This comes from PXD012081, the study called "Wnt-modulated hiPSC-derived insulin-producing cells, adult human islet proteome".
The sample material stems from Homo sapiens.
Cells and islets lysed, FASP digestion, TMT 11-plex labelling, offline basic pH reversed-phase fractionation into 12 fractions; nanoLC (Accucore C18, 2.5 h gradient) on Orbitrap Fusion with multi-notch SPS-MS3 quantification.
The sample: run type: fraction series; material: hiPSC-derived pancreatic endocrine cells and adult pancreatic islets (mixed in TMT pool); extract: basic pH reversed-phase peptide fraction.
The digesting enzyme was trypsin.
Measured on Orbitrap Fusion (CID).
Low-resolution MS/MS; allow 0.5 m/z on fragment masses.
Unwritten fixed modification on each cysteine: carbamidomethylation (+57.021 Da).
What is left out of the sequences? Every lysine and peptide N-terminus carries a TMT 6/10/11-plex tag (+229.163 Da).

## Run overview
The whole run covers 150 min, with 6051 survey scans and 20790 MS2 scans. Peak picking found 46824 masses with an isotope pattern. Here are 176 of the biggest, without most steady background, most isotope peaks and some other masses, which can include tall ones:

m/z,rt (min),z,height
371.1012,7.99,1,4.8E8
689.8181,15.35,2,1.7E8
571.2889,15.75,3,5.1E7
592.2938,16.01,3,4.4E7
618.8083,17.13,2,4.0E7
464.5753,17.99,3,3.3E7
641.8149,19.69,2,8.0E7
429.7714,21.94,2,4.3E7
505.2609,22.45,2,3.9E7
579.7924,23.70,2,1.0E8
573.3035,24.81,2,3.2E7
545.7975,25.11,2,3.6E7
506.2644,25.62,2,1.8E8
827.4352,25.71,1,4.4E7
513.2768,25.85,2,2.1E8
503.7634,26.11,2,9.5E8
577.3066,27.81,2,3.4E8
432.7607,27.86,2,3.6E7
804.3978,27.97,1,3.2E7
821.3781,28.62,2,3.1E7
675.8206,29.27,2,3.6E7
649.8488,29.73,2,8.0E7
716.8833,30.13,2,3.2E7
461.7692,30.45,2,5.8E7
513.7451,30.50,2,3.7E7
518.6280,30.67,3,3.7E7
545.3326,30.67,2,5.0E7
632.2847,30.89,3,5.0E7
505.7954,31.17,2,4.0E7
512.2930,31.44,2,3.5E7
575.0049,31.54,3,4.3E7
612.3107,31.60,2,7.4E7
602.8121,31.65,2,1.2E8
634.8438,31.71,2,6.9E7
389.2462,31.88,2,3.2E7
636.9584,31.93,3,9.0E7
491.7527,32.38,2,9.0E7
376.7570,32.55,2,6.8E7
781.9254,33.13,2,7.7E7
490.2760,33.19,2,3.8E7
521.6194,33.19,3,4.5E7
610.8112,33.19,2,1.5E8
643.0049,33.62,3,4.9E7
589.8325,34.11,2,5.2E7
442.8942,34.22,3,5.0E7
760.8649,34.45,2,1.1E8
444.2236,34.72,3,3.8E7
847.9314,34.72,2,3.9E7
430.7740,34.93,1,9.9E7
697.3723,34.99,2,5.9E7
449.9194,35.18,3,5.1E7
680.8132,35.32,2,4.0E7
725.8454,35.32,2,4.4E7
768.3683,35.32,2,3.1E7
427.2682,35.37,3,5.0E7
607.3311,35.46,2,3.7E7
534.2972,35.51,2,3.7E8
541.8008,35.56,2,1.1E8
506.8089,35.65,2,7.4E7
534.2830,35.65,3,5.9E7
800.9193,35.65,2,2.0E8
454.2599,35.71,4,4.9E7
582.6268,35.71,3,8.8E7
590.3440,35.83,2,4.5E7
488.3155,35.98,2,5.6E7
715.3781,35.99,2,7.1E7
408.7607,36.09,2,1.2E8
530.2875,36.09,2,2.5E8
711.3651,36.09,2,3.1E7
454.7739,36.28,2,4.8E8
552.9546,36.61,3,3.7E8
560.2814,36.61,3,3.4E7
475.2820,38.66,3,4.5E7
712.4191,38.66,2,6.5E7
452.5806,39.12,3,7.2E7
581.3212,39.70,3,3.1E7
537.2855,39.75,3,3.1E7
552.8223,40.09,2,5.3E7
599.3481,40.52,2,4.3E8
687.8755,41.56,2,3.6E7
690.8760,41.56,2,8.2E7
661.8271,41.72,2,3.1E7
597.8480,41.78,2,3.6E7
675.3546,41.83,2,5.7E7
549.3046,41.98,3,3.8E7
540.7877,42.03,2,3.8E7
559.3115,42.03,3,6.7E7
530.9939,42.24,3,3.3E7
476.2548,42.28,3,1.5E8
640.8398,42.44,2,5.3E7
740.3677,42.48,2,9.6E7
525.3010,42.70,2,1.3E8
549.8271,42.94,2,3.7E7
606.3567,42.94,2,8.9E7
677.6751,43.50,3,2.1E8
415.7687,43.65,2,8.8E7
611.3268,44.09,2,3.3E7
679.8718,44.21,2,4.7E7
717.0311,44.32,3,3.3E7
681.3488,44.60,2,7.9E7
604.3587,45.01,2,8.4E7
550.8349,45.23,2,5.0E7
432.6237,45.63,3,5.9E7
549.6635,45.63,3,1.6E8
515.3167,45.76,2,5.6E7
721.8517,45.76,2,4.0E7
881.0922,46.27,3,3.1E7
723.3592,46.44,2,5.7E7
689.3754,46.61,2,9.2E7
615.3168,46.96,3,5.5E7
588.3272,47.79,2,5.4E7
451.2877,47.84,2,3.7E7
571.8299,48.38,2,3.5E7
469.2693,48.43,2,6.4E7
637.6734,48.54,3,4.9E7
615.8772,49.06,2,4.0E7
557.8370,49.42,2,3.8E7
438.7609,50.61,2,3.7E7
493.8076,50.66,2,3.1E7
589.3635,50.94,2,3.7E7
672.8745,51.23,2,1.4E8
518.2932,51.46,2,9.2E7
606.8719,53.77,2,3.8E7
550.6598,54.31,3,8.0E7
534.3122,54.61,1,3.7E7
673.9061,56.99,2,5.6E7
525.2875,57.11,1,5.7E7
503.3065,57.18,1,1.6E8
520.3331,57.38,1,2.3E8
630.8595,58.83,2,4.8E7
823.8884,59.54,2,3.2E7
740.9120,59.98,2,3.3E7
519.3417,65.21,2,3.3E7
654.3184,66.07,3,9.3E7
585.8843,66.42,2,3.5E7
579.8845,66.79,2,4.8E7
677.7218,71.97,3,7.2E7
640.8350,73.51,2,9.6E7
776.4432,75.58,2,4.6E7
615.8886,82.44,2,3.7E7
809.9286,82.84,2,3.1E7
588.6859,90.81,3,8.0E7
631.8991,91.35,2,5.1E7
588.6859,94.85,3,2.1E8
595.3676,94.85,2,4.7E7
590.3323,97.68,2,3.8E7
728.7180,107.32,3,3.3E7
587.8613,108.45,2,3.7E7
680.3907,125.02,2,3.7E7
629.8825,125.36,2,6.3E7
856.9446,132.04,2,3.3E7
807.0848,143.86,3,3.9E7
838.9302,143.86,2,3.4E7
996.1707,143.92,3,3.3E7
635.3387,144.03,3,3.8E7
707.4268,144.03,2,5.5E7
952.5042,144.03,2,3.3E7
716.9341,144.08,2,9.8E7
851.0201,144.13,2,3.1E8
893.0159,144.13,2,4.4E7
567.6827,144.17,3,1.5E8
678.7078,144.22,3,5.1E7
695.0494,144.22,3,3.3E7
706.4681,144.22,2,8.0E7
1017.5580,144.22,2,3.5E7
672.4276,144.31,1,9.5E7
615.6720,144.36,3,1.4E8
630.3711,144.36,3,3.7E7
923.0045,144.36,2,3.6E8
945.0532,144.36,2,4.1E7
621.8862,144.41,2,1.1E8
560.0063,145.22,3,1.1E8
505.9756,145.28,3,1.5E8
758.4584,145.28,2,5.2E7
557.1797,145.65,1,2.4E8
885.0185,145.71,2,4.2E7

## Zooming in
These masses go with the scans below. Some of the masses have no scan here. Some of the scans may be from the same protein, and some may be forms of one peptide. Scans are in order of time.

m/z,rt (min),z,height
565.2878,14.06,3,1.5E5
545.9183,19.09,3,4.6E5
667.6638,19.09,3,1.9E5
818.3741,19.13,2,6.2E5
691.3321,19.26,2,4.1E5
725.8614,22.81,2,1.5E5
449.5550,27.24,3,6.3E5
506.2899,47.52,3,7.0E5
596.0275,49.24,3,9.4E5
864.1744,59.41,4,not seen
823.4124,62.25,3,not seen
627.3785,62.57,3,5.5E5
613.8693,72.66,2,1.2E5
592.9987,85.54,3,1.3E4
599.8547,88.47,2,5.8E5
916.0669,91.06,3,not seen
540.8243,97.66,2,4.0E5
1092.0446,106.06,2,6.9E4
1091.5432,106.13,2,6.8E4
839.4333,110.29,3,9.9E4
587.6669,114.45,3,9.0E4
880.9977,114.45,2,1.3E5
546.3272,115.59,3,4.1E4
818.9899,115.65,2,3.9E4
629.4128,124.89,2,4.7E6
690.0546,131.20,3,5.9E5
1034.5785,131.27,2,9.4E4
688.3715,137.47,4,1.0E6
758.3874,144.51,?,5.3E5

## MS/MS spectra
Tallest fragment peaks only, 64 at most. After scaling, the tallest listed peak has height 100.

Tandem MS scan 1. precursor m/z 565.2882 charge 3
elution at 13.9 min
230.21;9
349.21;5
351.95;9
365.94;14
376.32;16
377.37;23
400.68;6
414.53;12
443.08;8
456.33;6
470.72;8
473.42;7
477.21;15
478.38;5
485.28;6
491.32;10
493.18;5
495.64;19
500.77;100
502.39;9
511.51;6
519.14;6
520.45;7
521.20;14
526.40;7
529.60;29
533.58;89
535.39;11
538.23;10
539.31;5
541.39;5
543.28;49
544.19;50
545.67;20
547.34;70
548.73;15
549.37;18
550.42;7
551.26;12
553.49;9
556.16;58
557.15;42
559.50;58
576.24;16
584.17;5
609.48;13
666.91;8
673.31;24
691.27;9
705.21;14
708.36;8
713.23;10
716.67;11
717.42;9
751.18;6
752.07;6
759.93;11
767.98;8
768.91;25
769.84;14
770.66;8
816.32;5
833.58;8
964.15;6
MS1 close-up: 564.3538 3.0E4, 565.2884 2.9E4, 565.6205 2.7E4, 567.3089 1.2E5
Leading candidate: SRQEMQEVQSSR
Estimated confidence: very high
Protein: Heterogeneous nuclear ribonucleoproteins A2/B1 (HNRNPA2B1, P22626)
Fragment ions:
349.21 → y3
365.94 → b4²⁺
456.33 → b2-NH3
473.42 → b2
477.21 → y4
478.38 → y4 13C
495.64 → b6²⁺
547.34 → y9²⁺
559.50 → p-H2O³⁺
576.24 → y5
609.48 → b8²⁺
673.31 → b9²⁺
705.21 → y6
713.23 → b4-NH3
716.67 → b10²⁺
816.32 → y7-NH3

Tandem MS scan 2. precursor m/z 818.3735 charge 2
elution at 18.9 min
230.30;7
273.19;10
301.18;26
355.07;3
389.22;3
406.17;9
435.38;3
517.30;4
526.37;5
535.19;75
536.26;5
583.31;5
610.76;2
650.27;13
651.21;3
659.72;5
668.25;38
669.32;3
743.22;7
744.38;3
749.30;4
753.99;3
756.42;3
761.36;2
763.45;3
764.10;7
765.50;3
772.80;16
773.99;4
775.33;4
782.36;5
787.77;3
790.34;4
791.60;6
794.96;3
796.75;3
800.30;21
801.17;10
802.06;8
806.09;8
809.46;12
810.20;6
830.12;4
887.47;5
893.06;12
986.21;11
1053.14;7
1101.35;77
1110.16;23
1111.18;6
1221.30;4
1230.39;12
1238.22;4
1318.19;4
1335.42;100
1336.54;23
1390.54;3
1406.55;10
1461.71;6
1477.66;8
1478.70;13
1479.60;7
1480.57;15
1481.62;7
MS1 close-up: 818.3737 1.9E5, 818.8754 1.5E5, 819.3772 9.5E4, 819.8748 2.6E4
Leading candidate: APQGCSGVDECAR
Estimated confidence: very high
Protein: Pre-B-cell leukemia transcription factor-interacting protein 1 (PBXIP1, Q96AQ6)
Fragment ions:
273.19 → a1
301.18 → b1
406.17 → y3
535.19 → y4
536.26 → y4 13C
583.31 → b4
650.27 → y5
651.21 → y5 13C
668.25 → y12²⁺
743.22 → b5
744.38 → b5 13C
749.30 → y6
806.09 → y7
809.46 → p-H2O²⁺
830.12 → b6
893.06 → y8
986.21 → b8
1053.14 → y9
1101.35 → b9
1110.16 → y10
1111.18 → y10 13C
1221.30 → y11-NH3
1230.39 → b10
1238.22 → y11
1335.42 → y12
1336.54 → y12 13C
1390.54 → b11

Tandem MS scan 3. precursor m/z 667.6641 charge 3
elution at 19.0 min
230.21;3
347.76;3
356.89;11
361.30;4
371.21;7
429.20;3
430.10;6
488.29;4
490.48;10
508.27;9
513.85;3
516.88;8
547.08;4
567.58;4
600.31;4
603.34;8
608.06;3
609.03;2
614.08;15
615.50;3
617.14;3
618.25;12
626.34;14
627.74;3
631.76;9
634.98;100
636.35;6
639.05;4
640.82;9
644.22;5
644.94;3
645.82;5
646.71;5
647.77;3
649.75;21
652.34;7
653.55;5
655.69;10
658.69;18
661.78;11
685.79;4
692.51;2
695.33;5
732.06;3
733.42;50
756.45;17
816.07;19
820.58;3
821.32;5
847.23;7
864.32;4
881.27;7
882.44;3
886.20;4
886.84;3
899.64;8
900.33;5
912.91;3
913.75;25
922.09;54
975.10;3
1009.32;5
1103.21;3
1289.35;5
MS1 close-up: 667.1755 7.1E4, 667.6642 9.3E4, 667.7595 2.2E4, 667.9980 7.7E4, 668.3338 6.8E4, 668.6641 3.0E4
Leading candidate: MEGADNQGAGEQGRPVR
Estimated confidence: very high
Protein: Y-box-binding protein 1 (YBX1, P67809)
Fragment ions:
356.89 → y6²⁺
361.30 → b1
371.21 → y3
490.48 → b2
513.85 → y10²⁺
516.88 → b8²⁺
600.31 → b4-H2O
618.25 → b4
634.98 → y12²⁺
661.78 → p-H2O³⁺
692.51 → y13²⁺
695.33 → y6-NH3
733.42 → b5
756.45 → y15²⁺
816.07 → b14²⁺
847.23 → b6
864.32 → b15²⁺
913.75 → b16²⁺

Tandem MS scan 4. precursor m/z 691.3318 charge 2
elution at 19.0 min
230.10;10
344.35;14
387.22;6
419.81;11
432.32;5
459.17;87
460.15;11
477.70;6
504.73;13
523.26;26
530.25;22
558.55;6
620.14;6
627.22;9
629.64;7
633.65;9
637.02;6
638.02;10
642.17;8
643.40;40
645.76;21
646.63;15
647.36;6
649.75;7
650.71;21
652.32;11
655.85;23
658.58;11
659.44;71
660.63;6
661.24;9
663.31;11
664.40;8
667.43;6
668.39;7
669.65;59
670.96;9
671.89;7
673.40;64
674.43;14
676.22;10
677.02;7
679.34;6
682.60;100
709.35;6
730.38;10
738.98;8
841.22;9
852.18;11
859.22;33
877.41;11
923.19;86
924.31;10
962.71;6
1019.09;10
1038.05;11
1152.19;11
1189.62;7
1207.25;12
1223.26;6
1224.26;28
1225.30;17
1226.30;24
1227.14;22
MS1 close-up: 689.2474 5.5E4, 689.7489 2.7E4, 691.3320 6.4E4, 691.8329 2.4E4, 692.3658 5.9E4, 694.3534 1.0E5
Leading candidate: NDALSECTSR
Estimated confidence: very high
Protein: Zinc finger protein 292 (ZNF292, O60281)
Fragment ions:
344.35 → b1
459.17 → b2
460.15 → b2 13C
523.26 → y4
530.25 → b3
643.40 → b4
652.32 → y5
682.60 → p-H2O²⁺
730.38 → b5
852.18 → y7
859.22 → b6
923.19 → y8
924.31 → y8 13C
1189.62 → b9-H2O

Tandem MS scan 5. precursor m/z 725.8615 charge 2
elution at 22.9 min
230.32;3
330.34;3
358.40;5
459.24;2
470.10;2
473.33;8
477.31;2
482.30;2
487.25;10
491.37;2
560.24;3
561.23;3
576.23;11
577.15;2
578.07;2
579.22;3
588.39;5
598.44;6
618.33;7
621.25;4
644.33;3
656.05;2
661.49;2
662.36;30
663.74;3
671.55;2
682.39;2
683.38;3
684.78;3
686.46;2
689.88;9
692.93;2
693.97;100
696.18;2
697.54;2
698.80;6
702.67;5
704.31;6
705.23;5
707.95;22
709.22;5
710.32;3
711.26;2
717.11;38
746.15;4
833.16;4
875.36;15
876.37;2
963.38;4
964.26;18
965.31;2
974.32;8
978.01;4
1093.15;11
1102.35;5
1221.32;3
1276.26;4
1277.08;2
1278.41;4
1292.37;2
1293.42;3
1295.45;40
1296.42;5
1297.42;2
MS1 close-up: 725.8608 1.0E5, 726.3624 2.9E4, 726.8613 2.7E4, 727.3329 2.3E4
Leading candidate: QEMQEVQSSR
Estimated confidence: very high
Protein: Heterogeneous nuclear ribonucleoproteins A2/B1 (HNRNPA2B1, P22626)
Fragment ions:
470.10 → b2-NH3
477.31 → y4
487.25 → b2
576.23 → y5
577.15 → y5 13C
618.33 → b3
717.11 → p-H2O²⁺
746.15 → b4
875.36 → b5
876.37 → b5 13C
964.26 → y8
965.31 → y8 13C
974.32 → b6
1093.15 → y9
1102.35 → b7

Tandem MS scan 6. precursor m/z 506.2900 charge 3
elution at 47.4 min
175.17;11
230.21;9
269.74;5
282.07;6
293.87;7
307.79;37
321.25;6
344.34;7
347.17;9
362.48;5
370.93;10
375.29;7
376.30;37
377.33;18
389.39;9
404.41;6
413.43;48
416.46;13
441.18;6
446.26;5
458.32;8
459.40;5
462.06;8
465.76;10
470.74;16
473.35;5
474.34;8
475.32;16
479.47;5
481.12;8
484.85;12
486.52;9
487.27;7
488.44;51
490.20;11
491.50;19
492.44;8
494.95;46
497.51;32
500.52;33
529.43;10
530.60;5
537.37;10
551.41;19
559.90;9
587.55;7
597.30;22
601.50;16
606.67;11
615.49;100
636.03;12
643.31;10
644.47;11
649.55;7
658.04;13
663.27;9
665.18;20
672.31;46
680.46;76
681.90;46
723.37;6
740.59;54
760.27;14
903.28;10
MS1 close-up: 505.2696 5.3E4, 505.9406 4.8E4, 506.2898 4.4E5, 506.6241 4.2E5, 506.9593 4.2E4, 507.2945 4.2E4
Leading candidate: NNRYPNLQLR
Estimated confidence: very high
Protein: Pumilio homolog 1 (PUM1, Q14671)
Fragment ions:
175.17 → y1
307.79 → b3²⁺
344.34 → b1
370.93 → y6²⁺
389.39 → b4²⁺
416.46 → y3
441.18 → b2-NH3
458.32 → b2
494.95 → b6²⁺
500.52 → p-H2O³⁺
529.43 → y4
551.41 → b7²⁺
587.55 → y9²⁺
597.30 → b3-NH3
615.49 → b8²⁺
643.31 → y5
672.31 → b9²⁺
723.37 → y6-NH3
740.59 → y6

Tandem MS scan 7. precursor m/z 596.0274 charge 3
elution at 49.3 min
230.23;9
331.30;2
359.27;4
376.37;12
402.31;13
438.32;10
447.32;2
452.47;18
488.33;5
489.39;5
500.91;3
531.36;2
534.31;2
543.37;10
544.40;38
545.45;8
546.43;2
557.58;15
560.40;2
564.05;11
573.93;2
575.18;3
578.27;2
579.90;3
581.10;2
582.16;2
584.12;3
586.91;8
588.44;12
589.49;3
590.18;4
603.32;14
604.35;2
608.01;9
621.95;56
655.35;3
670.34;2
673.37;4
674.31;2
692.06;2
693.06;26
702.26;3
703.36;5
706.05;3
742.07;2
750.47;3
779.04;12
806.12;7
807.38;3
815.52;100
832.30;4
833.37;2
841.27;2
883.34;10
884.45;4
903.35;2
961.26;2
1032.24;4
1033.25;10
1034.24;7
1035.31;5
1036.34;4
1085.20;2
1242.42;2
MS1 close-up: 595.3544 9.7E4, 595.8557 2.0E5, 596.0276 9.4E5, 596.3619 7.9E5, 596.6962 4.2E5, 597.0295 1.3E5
Leading candidate: GDGSKPLEPAK
Estimated confidence: very high
Protein: E3 ubiquitin-protein ligase MYCBP2 (MYCBP2, O75592)
Fragment ions:
230.23 → b3²⁺
359.27 → y1-NH3
376.37 → y1
402.31 → b2
447.32 → y2
452.47 → b5²⁺
544.40 → y3
545.45 → y3 13C
557.58 → b7²⁺
590.18 → p-H2O³⁺
621.95 → b8²⁺
670.34 → b9²⁺
673.37 → y4
674.31 → y4 13C
693.06 → y9²⁺
706.05 → b10²⁺
750.47 → y10²⁺

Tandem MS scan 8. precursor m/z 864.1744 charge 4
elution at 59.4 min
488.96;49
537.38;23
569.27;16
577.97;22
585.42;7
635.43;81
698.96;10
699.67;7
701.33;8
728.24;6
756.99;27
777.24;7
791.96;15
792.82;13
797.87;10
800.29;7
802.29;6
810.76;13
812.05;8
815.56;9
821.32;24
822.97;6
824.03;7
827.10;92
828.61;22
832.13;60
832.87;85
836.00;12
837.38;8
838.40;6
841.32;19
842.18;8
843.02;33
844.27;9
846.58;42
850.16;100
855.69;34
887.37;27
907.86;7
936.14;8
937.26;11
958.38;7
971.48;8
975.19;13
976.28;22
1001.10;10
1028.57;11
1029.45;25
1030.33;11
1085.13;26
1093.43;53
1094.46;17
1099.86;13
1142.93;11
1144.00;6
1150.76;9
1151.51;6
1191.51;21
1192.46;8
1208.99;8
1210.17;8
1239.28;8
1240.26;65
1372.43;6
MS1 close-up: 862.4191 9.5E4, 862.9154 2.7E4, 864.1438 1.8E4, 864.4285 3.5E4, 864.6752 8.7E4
Leading candidate: RPQYSNPPVQGEVMEGADN[+0.9840]QGAGEQGRPVR
Estimated confidence: moderate
Runners-up: RPQYSNPPVQGEVMEGADNQGAGEQ[+0.9840]GRPVR (very low)
Protein: Y-box-binding protein 1 (YBX1, P67809)
Fragment ions, assuming the first:
577.97 → y11²⁺
585.42 → b8²⁺
698.96 → b10²⁺
728.24 → y14²⁺
756.99 → y15²⁺
791.96 → b12²⁺
821.32 → y16²⁺ or y24-H2O³⁺
827.10 → y24³⁺
841.32 → y7
842.18 → y7 13C
887.37 → y17²⁺
958.38 → b6-NH3
971.48 → b15²⁺
1001.10 → y19²⁺
1029.45 → y20²⁺
1093.43 → y21²⁺ or b18²⁺
1142.93 → y22²⁺
1150.76 → b19²⁺
1191.51 → y23²⁺
1240.26 → y24²⁺

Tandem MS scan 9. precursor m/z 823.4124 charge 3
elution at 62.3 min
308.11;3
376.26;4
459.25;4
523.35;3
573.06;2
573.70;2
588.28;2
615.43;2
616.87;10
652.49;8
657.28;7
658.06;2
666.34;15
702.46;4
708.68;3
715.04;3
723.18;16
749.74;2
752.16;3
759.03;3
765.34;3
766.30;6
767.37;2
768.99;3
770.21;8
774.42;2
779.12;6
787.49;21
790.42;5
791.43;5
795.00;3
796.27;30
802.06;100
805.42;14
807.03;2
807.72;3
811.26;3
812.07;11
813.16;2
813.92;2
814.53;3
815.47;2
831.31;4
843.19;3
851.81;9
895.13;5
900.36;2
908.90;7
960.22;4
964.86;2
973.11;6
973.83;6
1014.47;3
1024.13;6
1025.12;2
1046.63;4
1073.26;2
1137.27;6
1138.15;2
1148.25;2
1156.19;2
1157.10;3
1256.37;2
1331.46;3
Leading candidate: NRDVEMGNSVIEENEM[+15.9949]K
Estimated confidence: very high
Protein: Excitatory amino acid transporter 1 (SLC1A3, P43003)
Fragment ions:
308.11 → b3²⁺
376.26 → y1
616.87 → b9²⁺
666.34 → b10²⁺
723.18 → b11²⁺
766.30 → y4
767.37 → y4 13C
787.49 → b12²⁺
843.19 → b5
851.81 → b13²⁺
895.13 → y5
908.90 → b14²⁺
1137.27 → y7
1138.15 → y7 13C
1331.46 → b10

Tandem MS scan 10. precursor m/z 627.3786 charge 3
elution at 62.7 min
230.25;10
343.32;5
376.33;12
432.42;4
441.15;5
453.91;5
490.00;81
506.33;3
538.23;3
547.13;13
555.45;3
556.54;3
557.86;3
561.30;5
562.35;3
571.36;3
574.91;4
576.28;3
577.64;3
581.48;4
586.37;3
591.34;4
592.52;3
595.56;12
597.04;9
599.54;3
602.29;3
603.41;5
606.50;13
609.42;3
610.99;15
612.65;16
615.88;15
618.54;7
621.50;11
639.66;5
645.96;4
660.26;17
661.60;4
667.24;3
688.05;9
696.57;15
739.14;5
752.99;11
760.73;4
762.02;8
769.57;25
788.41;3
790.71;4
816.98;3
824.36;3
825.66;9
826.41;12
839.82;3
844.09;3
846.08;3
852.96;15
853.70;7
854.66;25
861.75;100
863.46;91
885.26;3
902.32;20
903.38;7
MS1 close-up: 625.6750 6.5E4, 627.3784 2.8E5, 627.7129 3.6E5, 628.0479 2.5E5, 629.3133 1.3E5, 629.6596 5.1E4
Leading candidate: LYKDNQGNLK
Estimated confidence: very high
Protein: 17S U2 SnRNP complex component HTATSF1 (HTATSF1, O43719)
Fragment ions:
376.33 → y1
490.00 → b4²⁺
506.33 → b2
547.13 → b5²⁺
603.41 → y3
610.99 → b6²⁺
621.50 → p-H2O³⁺
660.26 → y4
688.05 → y8²⁺
696.57 → b8²⁺
752.99 → b9²⁺
769.57 → y9²⁺
788.41 → y5
863.46 → b3
902.32 → y6
903.38 → y6 13C

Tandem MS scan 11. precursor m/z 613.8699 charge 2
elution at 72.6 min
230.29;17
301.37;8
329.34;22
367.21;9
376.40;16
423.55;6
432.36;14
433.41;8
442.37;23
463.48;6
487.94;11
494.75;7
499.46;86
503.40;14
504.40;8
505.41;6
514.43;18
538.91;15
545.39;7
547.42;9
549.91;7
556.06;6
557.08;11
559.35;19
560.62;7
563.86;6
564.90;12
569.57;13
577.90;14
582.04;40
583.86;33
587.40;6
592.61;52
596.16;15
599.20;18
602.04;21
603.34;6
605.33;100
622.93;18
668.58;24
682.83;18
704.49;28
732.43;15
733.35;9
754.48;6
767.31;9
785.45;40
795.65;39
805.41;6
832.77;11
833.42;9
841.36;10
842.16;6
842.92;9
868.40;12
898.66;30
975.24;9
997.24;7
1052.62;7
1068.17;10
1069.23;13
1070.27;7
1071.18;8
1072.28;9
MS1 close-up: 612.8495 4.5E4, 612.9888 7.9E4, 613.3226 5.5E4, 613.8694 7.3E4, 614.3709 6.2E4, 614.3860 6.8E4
Leading candidate: VLPEVTPSR
Estimated confidence: very high
Protein: E3 ubiquitin-protein ligase MYCBP2 (MYCBP2, O75592)
Fragment ions:
301.37 → a1
329.34 → b1
442.37 → b2
559.35 → y5
605.33 → p-H2O²⁺
668.58 → b4
785.45 → y7
868.40 → b6
898.66 → y8
1052.62 → b8

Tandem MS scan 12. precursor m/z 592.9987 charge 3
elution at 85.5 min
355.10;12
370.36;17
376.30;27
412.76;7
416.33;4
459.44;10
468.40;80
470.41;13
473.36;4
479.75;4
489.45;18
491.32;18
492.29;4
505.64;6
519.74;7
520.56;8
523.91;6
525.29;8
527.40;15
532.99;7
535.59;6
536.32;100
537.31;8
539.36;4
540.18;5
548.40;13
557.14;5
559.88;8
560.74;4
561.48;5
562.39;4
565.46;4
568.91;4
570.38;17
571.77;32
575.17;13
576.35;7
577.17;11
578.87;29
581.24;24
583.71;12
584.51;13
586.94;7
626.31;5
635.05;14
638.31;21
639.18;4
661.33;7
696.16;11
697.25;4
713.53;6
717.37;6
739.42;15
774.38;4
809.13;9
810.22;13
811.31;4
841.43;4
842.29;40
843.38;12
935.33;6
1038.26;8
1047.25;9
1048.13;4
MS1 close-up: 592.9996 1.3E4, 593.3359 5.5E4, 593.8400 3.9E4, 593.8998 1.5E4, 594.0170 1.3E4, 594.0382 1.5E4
Leading candidate: SVPLSEPVTM[+15.9949]DK
Estimated confidence: very high
Protein: RNA helicase aquarius (AQR, O60306)
Fragment ions:
370.36 → y4²⁺
376.30 → y1
416.33 → b2
459.44 → y6-H2O²⁺
468.40 → y6²⁺
470.41 → b7²⁺
473.36 → y2-H2O
491.32 → y2
492.29 → y2 13C
532.99 → y7²⁺
570.38 → b9²⁺
635.05 → b10-H2O²⁺
638.31 → y3
639.18 → y3 13C
713.53 → b5
739.42 → y4

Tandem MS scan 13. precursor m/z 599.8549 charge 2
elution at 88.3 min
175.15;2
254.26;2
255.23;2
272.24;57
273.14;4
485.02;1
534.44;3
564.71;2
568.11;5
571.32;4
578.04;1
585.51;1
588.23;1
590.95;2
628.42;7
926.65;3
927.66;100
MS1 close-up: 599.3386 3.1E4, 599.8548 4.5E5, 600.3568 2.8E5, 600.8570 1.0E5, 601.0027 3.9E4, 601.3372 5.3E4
Leading candidate: ALVDLADPR
Estimated confidence: high
Protein: Neuroendocrine convertase 1 (PCSK1, P29120)
Fragment ions:
175.15 → y1
272.24 → y2
571.32 → y5
628.42 → b4
927.66 → b7

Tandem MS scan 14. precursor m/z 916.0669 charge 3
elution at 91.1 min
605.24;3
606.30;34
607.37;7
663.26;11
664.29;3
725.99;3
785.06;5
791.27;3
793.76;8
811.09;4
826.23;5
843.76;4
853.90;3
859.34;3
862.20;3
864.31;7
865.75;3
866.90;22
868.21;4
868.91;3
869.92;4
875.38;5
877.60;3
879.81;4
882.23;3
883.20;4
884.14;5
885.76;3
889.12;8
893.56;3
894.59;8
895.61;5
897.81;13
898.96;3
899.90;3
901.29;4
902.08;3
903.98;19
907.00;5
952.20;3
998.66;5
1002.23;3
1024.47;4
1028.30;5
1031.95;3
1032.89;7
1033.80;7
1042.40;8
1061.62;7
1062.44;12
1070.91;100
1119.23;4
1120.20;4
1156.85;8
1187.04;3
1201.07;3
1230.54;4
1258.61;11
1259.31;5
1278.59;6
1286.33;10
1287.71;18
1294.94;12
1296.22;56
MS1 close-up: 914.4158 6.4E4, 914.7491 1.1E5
Leading candidate: unknown

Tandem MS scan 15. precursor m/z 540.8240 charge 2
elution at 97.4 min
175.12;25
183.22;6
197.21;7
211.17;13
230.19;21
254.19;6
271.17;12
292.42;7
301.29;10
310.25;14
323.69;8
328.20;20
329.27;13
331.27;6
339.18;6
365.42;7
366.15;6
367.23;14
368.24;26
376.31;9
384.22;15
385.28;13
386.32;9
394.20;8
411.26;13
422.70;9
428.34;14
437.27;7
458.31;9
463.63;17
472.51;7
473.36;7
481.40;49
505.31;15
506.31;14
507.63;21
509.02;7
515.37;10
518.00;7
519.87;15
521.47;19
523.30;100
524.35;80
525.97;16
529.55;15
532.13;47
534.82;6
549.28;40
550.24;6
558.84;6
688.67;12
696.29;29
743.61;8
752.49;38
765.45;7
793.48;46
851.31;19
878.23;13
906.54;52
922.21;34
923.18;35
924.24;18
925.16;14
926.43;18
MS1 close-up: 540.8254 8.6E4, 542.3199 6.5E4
Leading candidate: VGYPFLR
Estimated confidence: very low
Protein: Integrin alpha-1 (ITGA1, P56199), if the peptide is right
Fragment ions:
175.12 → y1
271.17 → y2-NH3
301.29 → a1
329.27 → b1
368.24 → b2-H2O
521.47 → a3
532.13 → p-H2O²⁺
549.28 → b3
550.24 → b3 13C
752.49 → y6
765.45 → a5
793.48 → b5
906.54 → b6

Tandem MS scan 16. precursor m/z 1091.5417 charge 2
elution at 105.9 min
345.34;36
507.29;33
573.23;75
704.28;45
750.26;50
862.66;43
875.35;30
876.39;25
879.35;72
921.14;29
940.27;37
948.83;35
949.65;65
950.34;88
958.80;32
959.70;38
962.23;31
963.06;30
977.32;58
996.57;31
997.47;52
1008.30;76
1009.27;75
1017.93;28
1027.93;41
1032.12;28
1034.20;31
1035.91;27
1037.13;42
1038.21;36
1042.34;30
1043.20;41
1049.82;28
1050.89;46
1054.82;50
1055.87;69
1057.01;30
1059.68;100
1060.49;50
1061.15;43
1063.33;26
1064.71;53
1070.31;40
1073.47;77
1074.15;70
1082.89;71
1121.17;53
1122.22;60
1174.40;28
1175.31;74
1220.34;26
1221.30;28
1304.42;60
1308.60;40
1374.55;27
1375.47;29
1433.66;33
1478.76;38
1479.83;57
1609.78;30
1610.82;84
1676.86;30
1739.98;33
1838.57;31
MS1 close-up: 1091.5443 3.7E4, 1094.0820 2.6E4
Leading candidate: DVEMGNSVIEENEMK
Estimated confidence: very high
Protein: Excitatory amino acid transporter 1 (SLC1A3, P43003)
Fragment ions:
507.29 → y2
573.23 → b3
704.28 → b4
750.26 → y4
875.35 → b6
879.35 → y5
962.23 → b7
1008.30 → y6
1174.40 → b9
1220.34 → y8
1478.76 → y11
1609.78 → y12

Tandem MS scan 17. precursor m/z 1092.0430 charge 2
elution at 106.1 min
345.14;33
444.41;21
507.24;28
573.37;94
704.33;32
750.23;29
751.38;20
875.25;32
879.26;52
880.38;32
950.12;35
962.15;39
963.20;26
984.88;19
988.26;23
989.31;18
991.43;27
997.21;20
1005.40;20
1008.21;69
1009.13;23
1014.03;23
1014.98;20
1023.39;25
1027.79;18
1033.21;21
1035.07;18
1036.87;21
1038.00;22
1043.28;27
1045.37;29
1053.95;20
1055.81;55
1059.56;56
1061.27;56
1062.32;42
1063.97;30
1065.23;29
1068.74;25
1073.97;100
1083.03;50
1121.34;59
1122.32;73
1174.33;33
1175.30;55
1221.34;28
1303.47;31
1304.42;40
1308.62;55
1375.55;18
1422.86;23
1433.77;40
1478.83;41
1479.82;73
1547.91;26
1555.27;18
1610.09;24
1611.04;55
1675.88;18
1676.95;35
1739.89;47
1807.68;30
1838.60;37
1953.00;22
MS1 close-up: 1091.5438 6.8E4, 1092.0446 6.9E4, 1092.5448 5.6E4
Relative to scan 16, this peptide measures about 1.00 Da heavier. The peaks in common include that scan's b3, b4, b6, b7, b9 and y2.
Leading candidate: DVEMGNSVIEEN[+0.9840]EMK
Estimated confidence: low
Runners-up: DVEMGNSVIEENEMK with an M+1 precursor (very low); DVEMGN[+0.9840]SVIEENEMK (very low)
Protein: Excitatory amino acid transporter 1 (SLC1A3, P43003)
Fragment ions, assuming the first:
345.14 → b1
444.41 → b2
507.24 → y2
573.37 → b3
704.33 → b4
875.25 → b6
962.15 → b7
963.20 → b7 13C
991.43 → y6-H2O
1043.28 → b8-H2O
1061.27 → b8
1062.32 → b8 13C
1083.03 → p-H2O²⁺
1122.32 → y7
1174.33 → b9
1221.34 → y8
1303.47 → b10
1308.62 → y9
1422.86 → y10
1479.82 → y11
1611.04 → y12
1676.95 → b13
1739.89 → y13
1807.68 → b14
1838.60 → y14

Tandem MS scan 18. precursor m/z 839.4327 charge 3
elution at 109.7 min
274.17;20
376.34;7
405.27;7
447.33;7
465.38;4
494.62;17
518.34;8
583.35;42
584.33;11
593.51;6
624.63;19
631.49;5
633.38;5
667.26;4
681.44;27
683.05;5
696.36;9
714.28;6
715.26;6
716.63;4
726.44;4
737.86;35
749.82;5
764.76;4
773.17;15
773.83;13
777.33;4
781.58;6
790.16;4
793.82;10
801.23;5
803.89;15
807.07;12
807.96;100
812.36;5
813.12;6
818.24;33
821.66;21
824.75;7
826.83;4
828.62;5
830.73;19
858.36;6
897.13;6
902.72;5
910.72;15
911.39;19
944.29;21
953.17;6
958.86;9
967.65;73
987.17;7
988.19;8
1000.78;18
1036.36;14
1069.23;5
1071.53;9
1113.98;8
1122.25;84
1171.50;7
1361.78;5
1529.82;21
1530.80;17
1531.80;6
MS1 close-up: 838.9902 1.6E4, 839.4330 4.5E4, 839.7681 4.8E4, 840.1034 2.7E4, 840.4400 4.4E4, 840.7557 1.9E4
Leading candidate: QLSWNAANATQDPGHLPPDVR
Estimated confidence: high
Protein: G-protein-signaling modulator 1 (GPSM1, Q86YR5)
Fragment ions:
274.17 → y2
494.62 → y9²⁺
583.35 → y5
584.33 → y5 13C
696.36 → y6
726.44 → b4-H2O
858.36 → b5
911.39 → b15²⁺ or b6-H2O
967.65 → b16²⁺
1000.78 → b7
1071.53 → y20-NH3²⁺ or y20-H2O²⁺
1122.25 → b19²⁺
1171.50 → b20²⁺
1529.82 → b12
1530.80 → b12 13C

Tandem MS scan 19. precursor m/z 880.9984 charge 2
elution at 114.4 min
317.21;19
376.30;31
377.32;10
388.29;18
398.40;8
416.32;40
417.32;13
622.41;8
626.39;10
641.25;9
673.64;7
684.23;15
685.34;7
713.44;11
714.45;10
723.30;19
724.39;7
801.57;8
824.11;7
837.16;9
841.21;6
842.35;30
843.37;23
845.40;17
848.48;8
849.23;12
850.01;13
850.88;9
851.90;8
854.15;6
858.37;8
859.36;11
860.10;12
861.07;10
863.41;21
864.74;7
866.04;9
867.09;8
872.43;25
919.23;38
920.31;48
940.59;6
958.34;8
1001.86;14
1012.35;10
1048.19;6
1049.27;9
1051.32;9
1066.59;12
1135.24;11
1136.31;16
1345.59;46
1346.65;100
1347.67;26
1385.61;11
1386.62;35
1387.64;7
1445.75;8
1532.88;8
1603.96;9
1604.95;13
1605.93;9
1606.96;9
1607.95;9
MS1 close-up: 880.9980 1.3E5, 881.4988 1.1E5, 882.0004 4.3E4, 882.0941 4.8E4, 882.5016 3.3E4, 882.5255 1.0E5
Against scan 12, this peptide measures about 15.99 Da lighter. Recurring here: that scan's b2, b5 and y1. Shifted by that mass: scan 12's y3 to 622.41, y4 to 723.30.
Leading candidate: SVPLSEPVTMDK
Estimated confidence: very high
Protein: RNA helicase aquarius (AQR, O60306)
Fragment ions:
317.21 → b1
376.30 → y1
377.32 → y1 13C
388.29 → a2
416.32 → b2
417.32 → b2 13C
622.41 → y3
626.39 → b4
673.64 → y10²⁺
713.44 → b5
723.30 → y4
724.39 → y4 13C
842.35 → b6
919.23 → y6
1345.59 → y10
1385.61 → b11

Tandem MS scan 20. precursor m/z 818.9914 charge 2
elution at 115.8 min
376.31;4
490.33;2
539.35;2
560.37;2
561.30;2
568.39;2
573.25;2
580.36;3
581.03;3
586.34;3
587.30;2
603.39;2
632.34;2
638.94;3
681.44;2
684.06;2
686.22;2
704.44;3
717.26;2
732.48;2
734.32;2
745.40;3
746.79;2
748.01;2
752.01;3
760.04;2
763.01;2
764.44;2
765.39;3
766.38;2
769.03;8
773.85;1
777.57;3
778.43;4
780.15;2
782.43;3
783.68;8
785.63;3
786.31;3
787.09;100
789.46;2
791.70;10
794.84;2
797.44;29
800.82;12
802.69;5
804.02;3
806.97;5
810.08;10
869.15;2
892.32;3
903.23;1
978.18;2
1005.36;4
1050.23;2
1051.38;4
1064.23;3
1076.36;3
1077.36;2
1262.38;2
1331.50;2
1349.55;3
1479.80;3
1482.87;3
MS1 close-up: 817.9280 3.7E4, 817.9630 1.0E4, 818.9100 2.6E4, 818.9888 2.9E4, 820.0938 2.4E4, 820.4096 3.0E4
Leading candidate: AM[+15.9949]LALTSTLNK
Estimated confidence: high
Protein: Protein OS-9 (OS9, Q13438)
Fragment ions:
376.31 → y1
490.33 → y2
603.39 → y3
704.44 → y4
745.40 → b5
791.70 → y5
810.08 → p-H2O²⁺

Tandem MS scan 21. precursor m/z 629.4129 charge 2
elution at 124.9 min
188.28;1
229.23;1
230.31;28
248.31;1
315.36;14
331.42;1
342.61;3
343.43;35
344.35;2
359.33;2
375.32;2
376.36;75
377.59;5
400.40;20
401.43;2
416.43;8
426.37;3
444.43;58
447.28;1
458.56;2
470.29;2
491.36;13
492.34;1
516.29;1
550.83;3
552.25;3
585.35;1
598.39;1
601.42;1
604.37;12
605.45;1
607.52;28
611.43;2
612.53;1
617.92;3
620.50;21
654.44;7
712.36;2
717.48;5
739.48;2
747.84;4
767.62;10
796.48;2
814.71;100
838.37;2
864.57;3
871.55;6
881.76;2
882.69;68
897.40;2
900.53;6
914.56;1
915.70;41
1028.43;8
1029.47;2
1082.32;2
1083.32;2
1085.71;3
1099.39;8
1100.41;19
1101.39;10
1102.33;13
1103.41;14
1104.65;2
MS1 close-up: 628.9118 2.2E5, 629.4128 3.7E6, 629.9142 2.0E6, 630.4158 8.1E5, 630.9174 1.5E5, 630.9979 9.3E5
Leading candidate: LTPLLDK
Estimated confidence: very high
Protein: Mediator of RNA polymerase II transcription subunit 24 (MED24, O75448)
Fragment ions:
315.36 → a1
343.43 → b1
376.36 → y1
416.43 → a2
426.37 → b2-H2O
444.43 → b2
458.56 → y6²⁺
491.36 → y2
492.34 → y2 13C
604.37 → y3
605.45 → y3 13C
620.50 → p-H2O²⁺
654.44 → b4
717.48 → y4
767.62 → b5
814.71 → y5
864.57 → b6-H2O
882.69 → b6
915.70 → y6

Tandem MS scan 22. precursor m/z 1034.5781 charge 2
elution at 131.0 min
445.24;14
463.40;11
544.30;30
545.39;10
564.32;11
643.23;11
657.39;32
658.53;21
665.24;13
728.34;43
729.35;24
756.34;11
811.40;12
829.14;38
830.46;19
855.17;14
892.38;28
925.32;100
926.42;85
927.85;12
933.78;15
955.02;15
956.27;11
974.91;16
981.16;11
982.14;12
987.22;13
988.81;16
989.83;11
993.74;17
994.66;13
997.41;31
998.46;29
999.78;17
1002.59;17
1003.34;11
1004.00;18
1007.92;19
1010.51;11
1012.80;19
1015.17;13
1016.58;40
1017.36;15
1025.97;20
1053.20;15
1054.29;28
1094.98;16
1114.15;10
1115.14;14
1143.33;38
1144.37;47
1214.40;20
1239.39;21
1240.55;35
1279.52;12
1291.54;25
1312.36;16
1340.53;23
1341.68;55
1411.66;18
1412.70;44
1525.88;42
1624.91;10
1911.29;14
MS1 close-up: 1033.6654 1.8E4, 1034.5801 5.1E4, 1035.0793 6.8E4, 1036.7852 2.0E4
Leading candidate: NTVLATWQPYTTSK
Estimated confidence: very high
Protein: Eukaryotic translation initiation factor 2A (EIF2A, Q9BY44)
Fragment ions:
445.24 → b2 or y2-H2O
463.40 → y2
544.30 → b3
545.39 → b3 13C
564.32 → y3
657.39 → b4
665.24 → y4
728.34 → b5
729.35 → b5 13C
811.40 → b6-H2O
829.14 → b6
925.32 → y6
997.41 → b7-H2O
1053.20 → y7
1143.33 → b8
1239.39 → y8
1240.55 → b9
1340.53 → y9
1411.66 → y10

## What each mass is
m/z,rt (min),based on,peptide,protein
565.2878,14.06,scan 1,SRQEMQEVQSSR,HNRNPA2B1
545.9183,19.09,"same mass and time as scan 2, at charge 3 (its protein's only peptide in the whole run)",APQGCSGVDECAR,PBXIP1 (rests on one peptide)
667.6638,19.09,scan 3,MEGADNQGAGEQGRPVR,YBX1
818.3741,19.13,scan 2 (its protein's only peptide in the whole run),APQGCSGVDECAR,PBXIP1 (rests on one peptide)
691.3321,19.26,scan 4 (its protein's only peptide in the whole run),NDALSECTSR,ZNF292 (rests on one peptide)
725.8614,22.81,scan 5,QEMQEVQSSR,HNRNPA2B1
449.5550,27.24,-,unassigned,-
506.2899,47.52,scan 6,NNRYPNLQLR,PUM1
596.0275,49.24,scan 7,GDGSKPLEPAK,MYCBP2
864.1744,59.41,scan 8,RPQYSNPPVQGEVMEGADN[+0.9840]QGAGEQGRPVR (site uncertain),YBX1
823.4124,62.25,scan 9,NRDVEMGNSVIEENEM[+15.9949]K,SLC1A3
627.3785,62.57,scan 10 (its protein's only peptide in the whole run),LYKDNQGNLK,HTATSF1 (rests on one peptide)
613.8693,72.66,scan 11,VLPEVTPSR,MYCBP2
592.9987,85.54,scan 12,SVPLSEPVTM[+15.9949]DK,AQR
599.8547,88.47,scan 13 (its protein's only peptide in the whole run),ALVDLADPR,PCSK1 (rests on one peptide)
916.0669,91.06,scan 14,unassigned,-
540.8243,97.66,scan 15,VGYPFLR (only a guess),"ITGA1, if the peptide is right"
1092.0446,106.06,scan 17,DVEMGNSVIEEN[+0.9840]EMK (uncertain),SLC1A3
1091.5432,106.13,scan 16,DVEMGNSVIEENEMK,SLC1A3
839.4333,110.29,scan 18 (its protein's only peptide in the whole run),QLSWNAANATQDPGHLPPDVR,GPSM1 (rests on one peptide)
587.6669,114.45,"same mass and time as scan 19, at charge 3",SVPLSEPVTMDK,AQR
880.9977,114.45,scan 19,SVPLSEPVTMDK,AQR
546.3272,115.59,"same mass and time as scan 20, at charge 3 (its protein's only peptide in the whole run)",AM[+15.9949]LALTSTLNK,OS9 (rests on one peptide)
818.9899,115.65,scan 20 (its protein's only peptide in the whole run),AM[+15.9949]LALTSTLNK,OS9 (rests on one peptide)
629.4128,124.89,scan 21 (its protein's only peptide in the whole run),LTPLLDK,MED24 (rests on one peptide)
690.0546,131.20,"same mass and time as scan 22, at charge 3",NTVLATWQPYTTSK,EIF2A
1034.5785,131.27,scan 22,NTVLATWQPYTTSK,EIF2A
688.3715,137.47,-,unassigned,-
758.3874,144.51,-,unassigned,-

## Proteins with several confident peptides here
- Scans 1 and 5: 2 peptides of Heterogeneous nuclear ribonucleoproteins A2/B1 (HNRNPA2B1, P22626). These scans cover residues 189-200 of its 353 residues.
- Scans 3 and 8: 2 peptides of Y-box-binding protein 1 (YBX1, P67809). These scans cover residues 205-234 of its 324 residues.
- Scans 7 and 11: 2 peptides of E3 ubiquitin-protein ligase MYCBP2 (MYCBP2, O75592). These scans cover residues 3010-3020 and 4065-4073 of its 4678 residues.
- Scans 9, 16 and 17: 2 peptides of Excitatory amino acid transporter 1 (SLC1A3, P43003). These scans cover residues 504-520 of its 542 residues.